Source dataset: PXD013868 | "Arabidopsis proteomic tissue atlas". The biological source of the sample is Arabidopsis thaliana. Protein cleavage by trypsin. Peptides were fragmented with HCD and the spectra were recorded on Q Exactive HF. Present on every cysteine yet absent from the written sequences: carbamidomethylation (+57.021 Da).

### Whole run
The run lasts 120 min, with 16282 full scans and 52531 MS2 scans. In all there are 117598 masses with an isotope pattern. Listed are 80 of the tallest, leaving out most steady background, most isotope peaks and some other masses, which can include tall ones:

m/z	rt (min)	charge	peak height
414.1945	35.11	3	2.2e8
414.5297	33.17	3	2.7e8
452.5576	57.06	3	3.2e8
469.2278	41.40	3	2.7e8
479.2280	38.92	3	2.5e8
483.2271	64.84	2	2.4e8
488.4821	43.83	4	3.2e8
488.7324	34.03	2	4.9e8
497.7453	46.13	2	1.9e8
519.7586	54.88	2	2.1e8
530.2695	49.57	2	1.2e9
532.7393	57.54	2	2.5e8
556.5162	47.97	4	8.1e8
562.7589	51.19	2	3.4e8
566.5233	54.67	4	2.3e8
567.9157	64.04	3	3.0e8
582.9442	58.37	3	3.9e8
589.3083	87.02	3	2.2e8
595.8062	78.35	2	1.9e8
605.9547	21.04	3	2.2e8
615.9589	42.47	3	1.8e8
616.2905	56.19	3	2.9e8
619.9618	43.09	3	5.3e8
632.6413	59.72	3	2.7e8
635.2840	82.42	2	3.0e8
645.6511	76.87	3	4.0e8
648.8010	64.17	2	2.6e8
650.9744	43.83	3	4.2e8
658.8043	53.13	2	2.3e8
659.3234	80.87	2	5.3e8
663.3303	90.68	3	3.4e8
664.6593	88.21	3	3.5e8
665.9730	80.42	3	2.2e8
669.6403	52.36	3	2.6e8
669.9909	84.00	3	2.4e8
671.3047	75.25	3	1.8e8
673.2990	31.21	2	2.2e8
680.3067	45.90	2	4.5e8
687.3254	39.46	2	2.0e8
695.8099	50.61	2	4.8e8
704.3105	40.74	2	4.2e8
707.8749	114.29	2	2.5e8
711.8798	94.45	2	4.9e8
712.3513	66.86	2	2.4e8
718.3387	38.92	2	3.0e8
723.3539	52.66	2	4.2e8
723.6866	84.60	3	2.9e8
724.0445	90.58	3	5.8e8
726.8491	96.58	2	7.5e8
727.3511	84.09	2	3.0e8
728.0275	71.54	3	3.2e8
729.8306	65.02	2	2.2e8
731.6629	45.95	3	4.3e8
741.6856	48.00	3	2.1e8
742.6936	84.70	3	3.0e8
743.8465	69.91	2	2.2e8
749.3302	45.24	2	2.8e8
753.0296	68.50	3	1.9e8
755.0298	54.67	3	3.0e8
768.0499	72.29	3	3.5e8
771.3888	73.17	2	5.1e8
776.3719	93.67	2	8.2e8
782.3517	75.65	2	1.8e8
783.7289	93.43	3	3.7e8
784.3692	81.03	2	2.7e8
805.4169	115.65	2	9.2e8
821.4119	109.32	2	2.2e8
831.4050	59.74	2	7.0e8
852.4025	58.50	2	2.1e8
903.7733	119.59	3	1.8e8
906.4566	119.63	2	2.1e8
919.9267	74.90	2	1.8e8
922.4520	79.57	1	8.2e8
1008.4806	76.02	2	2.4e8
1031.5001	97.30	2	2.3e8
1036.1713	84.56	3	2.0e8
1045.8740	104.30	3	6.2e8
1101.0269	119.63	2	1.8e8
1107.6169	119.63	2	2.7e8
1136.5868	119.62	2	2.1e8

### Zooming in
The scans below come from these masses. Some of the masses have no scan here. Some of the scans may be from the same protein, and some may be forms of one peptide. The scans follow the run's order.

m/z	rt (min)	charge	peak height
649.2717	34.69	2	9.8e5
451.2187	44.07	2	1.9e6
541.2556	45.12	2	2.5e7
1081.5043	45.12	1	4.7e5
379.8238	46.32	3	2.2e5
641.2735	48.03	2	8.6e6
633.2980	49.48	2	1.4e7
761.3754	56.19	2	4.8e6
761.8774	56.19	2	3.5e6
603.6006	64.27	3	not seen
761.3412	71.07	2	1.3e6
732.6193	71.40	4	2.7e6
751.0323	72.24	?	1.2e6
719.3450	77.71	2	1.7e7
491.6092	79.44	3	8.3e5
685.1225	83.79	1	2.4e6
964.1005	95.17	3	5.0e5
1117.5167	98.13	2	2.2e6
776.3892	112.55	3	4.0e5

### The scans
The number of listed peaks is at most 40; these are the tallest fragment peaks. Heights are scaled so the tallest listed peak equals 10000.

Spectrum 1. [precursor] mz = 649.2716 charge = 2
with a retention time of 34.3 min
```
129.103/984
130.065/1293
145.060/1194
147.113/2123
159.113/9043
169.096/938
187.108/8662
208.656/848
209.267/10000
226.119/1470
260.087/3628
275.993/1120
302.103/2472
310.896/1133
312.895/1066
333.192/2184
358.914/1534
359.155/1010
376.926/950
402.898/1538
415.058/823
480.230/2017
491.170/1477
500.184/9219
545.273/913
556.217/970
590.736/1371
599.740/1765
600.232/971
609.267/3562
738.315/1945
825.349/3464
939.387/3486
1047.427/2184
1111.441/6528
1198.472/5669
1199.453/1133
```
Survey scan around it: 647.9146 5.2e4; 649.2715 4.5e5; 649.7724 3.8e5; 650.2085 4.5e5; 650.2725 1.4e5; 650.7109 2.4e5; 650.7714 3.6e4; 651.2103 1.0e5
Annotated peaks: y1 +K (147.113), y2 +W (333.192), y3 +M[+15.9949] (480.230), y4 +E (609.267), y5 +E (738.315), y6 +S (825.349), y7 +N (939.387), y9 +GD (1111.441), y9++ (556.217), y10 +S (1198.472), y10++ (599.740), b2 +VS (187.108), b4 +GD (359.155), y1-H2O (129.103), y4-CH4SO (545.273), y10-H2O++ (590.736), b2-H2O (169.096), b3-H2O (226.119), a2 (159.113), int SG (145.060), int SGD (260.087)
Suggested sequence: VSGDNSEEM[+15.9949]WK [very high]

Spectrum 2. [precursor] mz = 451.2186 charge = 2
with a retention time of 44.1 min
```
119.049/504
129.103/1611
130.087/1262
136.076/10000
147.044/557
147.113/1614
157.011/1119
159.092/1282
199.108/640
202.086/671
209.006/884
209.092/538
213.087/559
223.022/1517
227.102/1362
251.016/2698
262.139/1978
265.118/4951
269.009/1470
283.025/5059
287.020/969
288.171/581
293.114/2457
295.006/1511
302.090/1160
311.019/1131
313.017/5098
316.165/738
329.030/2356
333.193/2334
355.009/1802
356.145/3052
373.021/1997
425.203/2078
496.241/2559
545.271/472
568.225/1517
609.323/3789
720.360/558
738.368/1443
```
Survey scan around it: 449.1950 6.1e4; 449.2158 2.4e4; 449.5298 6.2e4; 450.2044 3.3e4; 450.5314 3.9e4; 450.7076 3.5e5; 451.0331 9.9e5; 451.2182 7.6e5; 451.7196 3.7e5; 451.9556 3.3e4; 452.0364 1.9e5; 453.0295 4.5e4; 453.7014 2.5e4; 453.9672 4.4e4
Annotated peaks: y1 +K (147.113), y2 +D (262.139), y3 +Y (425.203), y4 +A (496.241), y5 +I (609.323), y6 +E (738.368), b2 +YE (293.114), y1-H2O (129.103), y1-NH3 (130.087), y6-H2O (720.360), a2 (265.118), immonium Y (136.076)
Suggested sequence: YEIAYDK [very high]

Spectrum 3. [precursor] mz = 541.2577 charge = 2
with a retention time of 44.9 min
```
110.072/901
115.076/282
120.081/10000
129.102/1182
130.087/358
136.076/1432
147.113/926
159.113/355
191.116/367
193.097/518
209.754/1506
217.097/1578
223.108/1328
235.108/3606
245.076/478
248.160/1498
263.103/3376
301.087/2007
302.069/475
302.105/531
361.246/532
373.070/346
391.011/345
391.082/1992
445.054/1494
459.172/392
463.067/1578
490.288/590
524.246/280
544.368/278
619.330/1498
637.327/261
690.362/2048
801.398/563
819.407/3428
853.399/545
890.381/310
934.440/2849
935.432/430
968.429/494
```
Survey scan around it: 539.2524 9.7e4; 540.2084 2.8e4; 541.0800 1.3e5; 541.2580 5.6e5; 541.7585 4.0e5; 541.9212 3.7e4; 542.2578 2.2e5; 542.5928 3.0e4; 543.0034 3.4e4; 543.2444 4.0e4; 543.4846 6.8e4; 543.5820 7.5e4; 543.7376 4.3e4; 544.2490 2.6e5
Annotated peaks: y1 +K (147.113), y2 +T (248.160), y3 +I (361.246), y4 +E (490.288), y5 +E (619.330), y6 +A (690.362), y7 +E (819.407), y8 +D (934.440), b2 +FD (263.103), y1-H2O (129.102), y1-NH3 (130.087), y7-H2O (801.398), a2 (235.108), int DE (245.076), int EAEE (459.172), immonium F (120.081)
Suggested sequence: FDEAEEITK [very high]

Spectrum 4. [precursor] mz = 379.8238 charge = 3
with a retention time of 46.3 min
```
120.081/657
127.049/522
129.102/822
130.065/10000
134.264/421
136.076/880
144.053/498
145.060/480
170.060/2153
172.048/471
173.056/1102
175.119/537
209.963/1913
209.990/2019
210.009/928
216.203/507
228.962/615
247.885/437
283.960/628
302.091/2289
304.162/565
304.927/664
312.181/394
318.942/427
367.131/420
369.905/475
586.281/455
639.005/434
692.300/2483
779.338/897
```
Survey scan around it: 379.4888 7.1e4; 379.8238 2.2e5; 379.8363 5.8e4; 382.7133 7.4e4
Annotated peaks: y1 +R (175.119), y2 +E (304.162), y5 +CEV (692.300), y6 +S (779.338), b2 +GD (173.056), a2 (145.060)
Suggested sequence: GDWSCEVER [high]

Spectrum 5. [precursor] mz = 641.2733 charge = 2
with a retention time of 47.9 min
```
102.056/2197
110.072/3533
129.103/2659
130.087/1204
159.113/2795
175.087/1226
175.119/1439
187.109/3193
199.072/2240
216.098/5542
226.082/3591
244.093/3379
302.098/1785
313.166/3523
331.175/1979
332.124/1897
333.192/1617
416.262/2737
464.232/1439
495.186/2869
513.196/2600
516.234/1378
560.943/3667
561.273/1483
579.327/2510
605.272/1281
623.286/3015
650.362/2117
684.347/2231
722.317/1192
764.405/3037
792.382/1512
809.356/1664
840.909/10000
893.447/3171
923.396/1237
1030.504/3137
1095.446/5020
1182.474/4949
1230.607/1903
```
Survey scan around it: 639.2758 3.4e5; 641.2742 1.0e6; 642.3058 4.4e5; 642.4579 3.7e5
Against scan 1, this peptide measures about 16.00 Da lighter. The peaks in common include that scan's b2 and y2. Moved by the same mass: that scan's y3 to 464.232, y5 to 722.317, y6 to 809.356, y7 to 923.396, y9 to 1095.446.
Annotated peaks: y2 +WK (333.192), y3 +M (464.232), y5 +EE (722.317), y6 +S (809.356), y7 +N (923.396), y9 +GD (1095.446), y10 +S (1182.474), b2 +VS (187.109), y1-H2O (129.103), y1-NH3 (130.087), a2 (159.113), immonium E (102.056)
Suggested sequence: VSGDNSEEMWK [very high]

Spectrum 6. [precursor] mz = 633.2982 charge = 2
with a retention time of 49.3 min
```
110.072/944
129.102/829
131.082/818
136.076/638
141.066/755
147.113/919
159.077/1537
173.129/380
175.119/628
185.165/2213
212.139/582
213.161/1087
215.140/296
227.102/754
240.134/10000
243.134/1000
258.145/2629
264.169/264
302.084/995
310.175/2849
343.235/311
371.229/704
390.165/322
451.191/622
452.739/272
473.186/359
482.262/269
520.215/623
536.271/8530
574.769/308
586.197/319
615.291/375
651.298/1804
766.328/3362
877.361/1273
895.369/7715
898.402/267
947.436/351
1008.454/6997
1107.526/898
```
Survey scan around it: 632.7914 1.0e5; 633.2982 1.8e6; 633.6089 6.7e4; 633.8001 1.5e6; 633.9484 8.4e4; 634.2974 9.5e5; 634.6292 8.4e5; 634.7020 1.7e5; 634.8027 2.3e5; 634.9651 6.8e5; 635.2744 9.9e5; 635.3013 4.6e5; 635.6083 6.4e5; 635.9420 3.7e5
Annotated peaks: y1 +K (147.113), y2 +Y (310.175), y4 +PE (536.271), y5 +D (651.298), y6 +D (766.328), y7 +E (895.369), y8 +L (1008.454), y9 +V (1107.526), b2 +GT (159.077), b3 +V (258.145), b4 +L (371.229), b6 +ED (615.291), y1-H2O (129.102), y7-H2O (877.361), b2-H2O (141.066), b3-H2O (240.134), b5-H2O (482.262), a2 (131.082), a4 (343.235), int VL-CO (185.165), int VL (213.161), int LE-CO (215.140), int PE (227.102), int LE (243.134), int PEY (390.165), int LEDD (473.186), immonium Y (136.076)
Suggested sequence: GTVLEDDPEYK [very high]

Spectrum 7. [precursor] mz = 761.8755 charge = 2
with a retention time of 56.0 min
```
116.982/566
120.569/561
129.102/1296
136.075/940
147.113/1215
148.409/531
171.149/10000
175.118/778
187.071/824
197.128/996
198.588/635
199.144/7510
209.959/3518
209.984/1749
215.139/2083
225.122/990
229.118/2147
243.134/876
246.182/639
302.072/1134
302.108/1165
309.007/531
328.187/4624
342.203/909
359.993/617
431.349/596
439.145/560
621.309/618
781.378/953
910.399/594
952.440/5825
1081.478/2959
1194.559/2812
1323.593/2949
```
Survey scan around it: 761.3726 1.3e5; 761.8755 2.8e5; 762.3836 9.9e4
Annotated peaks: y1 +K (147.113), y2 +V (246.182), y6 (781.378), y8 +GN (952.440), y9 +E (1081.478), y10 +L (1194.559), y11 +E (1323.593), b2 +VV (199.144), b3 +E (328.187), y1-H2O (129.102), a2 (171.149), int EG (187.071), int EL-CO (215.139), int EL-H2O (225.122), int VE (229.118), int EL (243.134), int VEL (342.203), immonium Y (136.075)
Suggested sequence: VVELEGNYNEEVK isolated at M+1 [very high]

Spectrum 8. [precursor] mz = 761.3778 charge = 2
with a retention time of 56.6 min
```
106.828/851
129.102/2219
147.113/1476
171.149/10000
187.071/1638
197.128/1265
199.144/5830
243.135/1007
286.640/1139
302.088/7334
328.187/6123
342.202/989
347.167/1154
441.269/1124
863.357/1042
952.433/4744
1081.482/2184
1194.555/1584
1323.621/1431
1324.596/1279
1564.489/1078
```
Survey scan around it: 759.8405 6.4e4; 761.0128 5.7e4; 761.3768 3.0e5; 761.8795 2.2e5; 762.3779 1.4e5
Annotated peaks: y1 +K (147.113), y8 (952.433), y9 +E (1081.482), y10 +L (1194.555), y11 +E (1323.621), b2 +VV (199.144), b3 +E (328.187), b4 +L (441.269), y1-H2O (129.102), a2 (171.149), int EG (187.071), int EL (243.135), int VEL (342.202)
Suggested sequence: VVELEGNYNEEVK [high]

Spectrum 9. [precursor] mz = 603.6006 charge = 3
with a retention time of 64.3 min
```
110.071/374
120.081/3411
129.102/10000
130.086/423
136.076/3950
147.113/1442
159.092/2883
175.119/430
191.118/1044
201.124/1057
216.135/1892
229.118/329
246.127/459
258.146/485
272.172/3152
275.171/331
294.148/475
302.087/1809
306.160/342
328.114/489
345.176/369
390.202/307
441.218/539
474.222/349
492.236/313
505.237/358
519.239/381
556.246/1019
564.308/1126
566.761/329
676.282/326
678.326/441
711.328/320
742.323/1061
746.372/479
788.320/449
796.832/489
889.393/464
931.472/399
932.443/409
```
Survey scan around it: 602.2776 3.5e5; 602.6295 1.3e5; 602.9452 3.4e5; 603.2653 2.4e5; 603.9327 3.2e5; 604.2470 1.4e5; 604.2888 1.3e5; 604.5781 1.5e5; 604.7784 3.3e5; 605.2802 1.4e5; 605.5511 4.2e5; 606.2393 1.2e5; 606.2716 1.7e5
Annotated peaks: no ion series assigned
Suggested sequence: unknown

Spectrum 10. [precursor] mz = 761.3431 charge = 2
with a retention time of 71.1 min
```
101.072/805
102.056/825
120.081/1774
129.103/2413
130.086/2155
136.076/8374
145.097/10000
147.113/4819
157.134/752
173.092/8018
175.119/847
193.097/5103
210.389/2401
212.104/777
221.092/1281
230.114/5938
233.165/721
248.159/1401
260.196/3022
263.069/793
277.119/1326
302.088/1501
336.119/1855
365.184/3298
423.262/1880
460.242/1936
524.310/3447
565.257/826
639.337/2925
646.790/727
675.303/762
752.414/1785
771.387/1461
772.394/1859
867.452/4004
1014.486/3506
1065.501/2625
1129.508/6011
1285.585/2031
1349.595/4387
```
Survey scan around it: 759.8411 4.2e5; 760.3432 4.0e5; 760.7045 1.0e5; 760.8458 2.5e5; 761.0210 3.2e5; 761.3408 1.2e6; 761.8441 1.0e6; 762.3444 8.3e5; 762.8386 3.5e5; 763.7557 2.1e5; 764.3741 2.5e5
Annotated peaks: y1 +K (147.113), y2 +I (260.196), y3 +Y (423.262), y4 +T (524.310), y5 +D (639.337), y6 +L (752.414), y7 +D (867.452), y8 +M[+15.9949] (1014.486), y9 +D (1129.508), y9++ (565.257), y10++ +Y (646.790), y11 +G (1349.595), y11++ (675.303), b2 +TA (173.092), b3 +G (230.114), y1-H2O (129.103), y1-NH3 (130.086), b3-H2O (212.104), a2 (145.097), int GY-CO (193.097), int GY (221.092), int DM[+15.9949] (263.069), int GYD (336.119), immonium Y (136.076)
Suggested sequence: TAGYDM[+15.9949]DLDTYIK [very high]

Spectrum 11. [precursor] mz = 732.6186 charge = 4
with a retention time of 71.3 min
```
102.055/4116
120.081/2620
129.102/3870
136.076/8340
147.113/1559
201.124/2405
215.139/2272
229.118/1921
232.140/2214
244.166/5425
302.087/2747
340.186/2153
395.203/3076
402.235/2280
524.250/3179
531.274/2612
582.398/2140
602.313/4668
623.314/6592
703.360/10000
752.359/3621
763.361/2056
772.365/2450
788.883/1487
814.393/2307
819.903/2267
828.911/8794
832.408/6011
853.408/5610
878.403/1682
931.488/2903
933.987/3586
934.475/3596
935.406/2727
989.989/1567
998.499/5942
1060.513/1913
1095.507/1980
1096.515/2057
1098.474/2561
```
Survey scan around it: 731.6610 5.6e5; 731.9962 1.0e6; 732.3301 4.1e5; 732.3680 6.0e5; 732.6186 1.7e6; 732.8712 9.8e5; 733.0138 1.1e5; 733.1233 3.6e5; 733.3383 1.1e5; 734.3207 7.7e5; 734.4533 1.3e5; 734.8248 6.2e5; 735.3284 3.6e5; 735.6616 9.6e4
Annotated peaks: y1 +K (147.113), y2 +P (244.166), y4 +SA (402.235), y5 +E (531.274), y6 +A (602.313), y7 +T (703.360), y8 +E (832.408), y9 +V (931.488), y10 +E (1060.513), y17++ (934.475), y20+++ +EEE (752.359), b13++ (772.365), b14++ +L (828.911), b16++ +PI (933.987), b17++ +E (998.499), y1-H2O (129.102), y8-H2O (814.393), b13-H2O++ (763.361), b14-H2O++ (819.903), b17-NH3++ (989.989), a1 (102.055), a2 (215.139), int DL-CO (201.124), int DL (229.118), int PIE (340.186)
Suggested sequence: EIATEKEEENRVDLPIEVETAESAPK isolated at M+1 [very high]

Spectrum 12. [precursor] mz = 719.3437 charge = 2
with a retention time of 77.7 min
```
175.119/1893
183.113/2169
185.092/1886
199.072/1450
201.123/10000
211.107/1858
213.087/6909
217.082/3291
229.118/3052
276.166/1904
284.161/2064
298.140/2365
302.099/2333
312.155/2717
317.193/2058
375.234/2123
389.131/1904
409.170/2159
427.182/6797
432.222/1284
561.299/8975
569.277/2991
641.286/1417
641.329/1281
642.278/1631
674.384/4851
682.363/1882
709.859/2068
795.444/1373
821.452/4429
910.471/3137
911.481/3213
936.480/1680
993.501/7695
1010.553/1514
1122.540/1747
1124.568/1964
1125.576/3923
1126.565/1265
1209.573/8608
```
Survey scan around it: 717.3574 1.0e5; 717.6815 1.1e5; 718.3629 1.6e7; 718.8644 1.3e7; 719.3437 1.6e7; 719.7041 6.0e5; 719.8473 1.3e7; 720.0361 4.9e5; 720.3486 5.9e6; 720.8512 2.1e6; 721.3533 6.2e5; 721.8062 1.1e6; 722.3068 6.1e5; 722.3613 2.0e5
Annotated peaks: y1 +R (175.119), y2 +T (276.166), y3 +V (375.234), y5 +GE (561.299), y6 +L (674.384), y7 +F (821.452), y8 +D (936.480), y9 +G (993.501), y10 +E (1122.540), y11 +S (1209.573), b2 +EV (229.118), b2-H2O (211.107), b3-H2O (298.140), b4-H2O (427.182), a2 (201.123), int SE-H2O (199.072), int SE (217.082), int EGD (302.099), int SEGD (389.131)
Suggested sequence: EVSEGDFLGEVTR [very high]

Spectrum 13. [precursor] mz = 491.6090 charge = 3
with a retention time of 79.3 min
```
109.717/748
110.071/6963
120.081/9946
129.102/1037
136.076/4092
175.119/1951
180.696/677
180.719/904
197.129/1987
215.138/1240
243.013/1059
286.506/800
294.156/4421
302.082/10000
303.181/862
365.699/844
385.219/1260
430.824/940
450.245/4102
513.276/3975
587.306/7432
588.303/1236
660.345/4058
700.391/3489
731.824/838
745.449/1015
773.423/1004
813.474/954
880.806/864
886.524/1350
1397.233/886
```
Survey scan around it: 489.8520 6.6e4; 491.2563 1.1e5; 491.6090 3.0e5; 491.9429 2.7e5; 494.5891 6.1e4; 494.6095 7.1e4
Annotated peaks: y1 +R (175.119), y2 +Q (303.181), y3 +F (450.245), y4 +H (587.306), y4++ (294.156), y5 +I (700.391), y6 +L (813.474), b3 +RLD (385.219), b4 +Q (513.276), b5 +F (660.345), b6 +L (773.423), b7 +I (886.524), immonium H (110.071), immonium F (120.081)
Suggested sequence: RLDQFLIHFQR [very high]

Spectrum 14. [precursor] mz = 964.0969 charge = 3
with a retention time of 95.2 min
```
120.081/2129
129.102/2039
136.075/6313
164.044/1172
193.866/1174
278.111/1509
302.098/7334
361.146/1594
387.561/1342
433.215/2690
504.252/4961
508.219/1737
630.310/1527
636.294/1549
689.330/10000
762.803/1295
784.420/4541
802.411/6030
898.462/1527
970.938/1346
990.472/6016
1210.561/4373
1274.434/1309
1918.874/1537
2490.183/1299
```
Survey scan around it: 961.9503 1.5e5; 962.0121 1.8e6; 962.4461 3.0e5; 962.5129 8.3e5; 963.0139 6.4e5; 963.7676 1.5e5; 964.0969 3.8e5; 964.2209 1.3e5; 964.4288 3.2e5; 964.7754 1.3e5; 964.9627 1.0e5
Annotated peaks: y4 (433.215), y5 +A (504.252), y7 +GQ (689.330), y8 +L (802.411), y10 +GM (990.472), y12 +GY (1210.561), b5 (508.219), int GYG (278.111), immonium F (120.081), immonium Y (136.075)
Suggested sequence: MAFGTPEESSLGDGLGEGYGMLGQAGSNR isolated at M+2 [high]

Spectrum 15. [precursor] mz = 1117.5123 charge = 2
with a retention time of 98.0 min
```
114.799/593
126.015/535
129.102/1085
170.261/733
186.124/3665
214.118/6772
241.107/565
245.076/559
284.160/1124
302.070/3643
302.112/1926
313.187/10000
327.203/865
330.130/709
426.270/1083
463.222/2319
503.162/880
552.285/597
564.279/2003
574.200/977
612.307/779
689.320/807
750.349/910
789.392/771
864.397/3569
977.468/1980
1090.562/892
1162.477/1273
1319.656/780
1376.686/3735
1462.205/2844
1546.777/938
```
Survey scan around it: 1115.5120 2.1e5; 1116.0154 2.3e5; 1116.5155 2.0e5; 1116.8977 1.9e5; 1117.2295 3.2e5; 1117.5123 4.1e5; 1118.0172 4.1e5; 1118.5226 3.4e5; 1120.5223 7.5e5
Annotated peaks: y5 (463.222), y6 +T (564.279), y7 +W (750.349), y8 +N (864.397), y9 +L (977.468), y10 +I (1090.562), y12 +TQ (1319.656), y13 +G (1376.686), y15 +GL (1546.777), b2 +DE (245.076), b4 +EE (503.162), b5 +A (574.200), int EEA (330.130)
Suggested sequence: DEEEANGLGTQILNWTSGGSR [high]

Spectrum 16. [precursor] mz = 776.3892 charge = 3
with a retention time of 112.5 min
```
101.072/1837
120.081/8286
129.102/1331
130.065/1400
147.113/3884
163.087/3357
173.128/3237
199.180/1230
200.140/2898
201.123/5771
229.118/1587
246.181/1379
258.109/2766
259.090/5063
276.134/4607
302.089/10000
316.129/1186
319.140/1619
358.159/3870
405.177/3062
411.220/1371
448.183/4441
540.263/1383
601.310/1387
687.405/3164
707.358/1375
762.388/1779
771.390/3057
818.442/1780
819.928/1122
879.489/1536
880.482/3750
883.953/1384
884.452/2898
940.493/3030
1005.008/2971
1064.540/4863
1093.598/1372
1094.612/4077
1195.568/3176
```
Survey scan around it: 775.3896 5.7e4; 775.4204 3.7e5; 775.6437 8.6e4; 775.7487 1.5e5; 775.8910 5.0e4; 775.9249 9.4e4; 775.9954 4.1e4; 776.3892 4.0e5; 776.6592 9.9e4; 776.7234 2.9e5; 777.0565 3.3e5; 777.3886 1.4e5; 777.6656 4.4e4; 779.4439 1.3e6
Annotated peaks: y1 +K (147.113), y2 +V (246.181), y3++ +V (173.128), y9 (1064.540), y10++ +H (601.310), y15++ (883.953), y16++ +L (940.493), y17++ +E (1005.008), b2 +[+43.0058]-FQ (319.140), b3 +E (448.183), y1-H2O (129.102), a1 (163.087), immonium Q (101.072), immonium F (120.081), y15++ M+1 (884.452)
Suggested sequence: [+43.0058]-FQELESLVHHPIDYACVVK [very low]

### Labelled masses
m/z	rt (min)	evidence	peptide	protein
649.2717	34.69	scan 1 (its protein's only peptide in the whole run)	VSGDNSEEM[+15.9949]WK	Sulfate adenylyltransferase subunit (A0A654G2Q8) (rests on one peptide)
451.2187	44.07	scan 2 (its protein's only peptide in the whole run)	YEIAYDK	At3g08990 (rests on one peptide)
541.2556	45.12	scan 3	FDEAEEITK	At3g48250
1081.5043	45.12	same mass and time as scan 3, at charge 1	FDEAEEITK	At3g48250
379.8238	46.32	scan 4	GDWSCEVER	At3g48250
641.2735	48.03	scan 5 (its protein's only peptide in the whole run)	VSGDNSEEMWK	Sulfate adenylyltransferase subunit (A0A654G2Q8) (rests on one peptide)
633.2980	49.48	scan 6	GTVLEDDPEYK	PRP31
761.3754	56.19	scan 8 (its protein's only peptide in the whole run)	VVELEGNYNEEVK	PUB58 (rests on one peptide)
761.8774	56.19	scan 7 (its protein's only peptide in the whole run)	VVELEGNYNEEVK isolated at M+1	PUB58 (rests on one peptide)
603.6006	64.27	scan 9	unknown	-
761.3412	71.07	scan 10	TAGYDM[+15.9949]DLDTYIK	At3g48250
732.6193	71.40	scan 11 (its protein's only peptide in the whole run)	EIATEKEEENRVDLPIEVETAESAPK isolated at M+1	MYOB2 (rests on one peptide)
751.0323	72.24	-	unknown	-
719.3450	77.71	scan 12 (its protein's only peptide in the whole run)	EVSEGDFLGEVTR	PLP3A (or a close relative) (rests on one peptide)
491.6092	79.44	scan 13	RLDQFLIHFQR	UPF2
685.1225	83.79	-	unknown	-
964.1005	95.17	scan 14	MAFGTPEESSLGDGLGEGYGMLGQAGSNR isolated at M+2	PRP31
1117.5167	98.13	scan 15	DEEEANGLGTQILNWTSGGSR	UPF2
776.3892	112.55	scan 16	[+43.0058]-FQELESLVHHPIDYACVVK (only a guess)	PRP31, if the peptide is right

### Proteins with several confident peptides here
- Scans 3, 4 and 10: 3 peptides of Pentatricopeptide repeat-containing protein At3g48250, chloroplastic (At3g48250, Q9STK5). These scans cover residues 207-215, 291-303 and 386-394 of its 621 residues.
- Scans 6 and 14: 2 peptides of U4/U6 small nuclear ribonucleoprotein Prp31 homolog (PRP31, Q8RXN6). These scans cover residues 84-94 and 379-407 of its 485 residues. Scan 16 may belong here too.
- Scans 13 and 15: 2 peptides of Regulator of nonsense transcripts UPF2 (UPF2, F4IUX6). These scans cover residues 836-846 and 1127-1147 of its 1181 residues.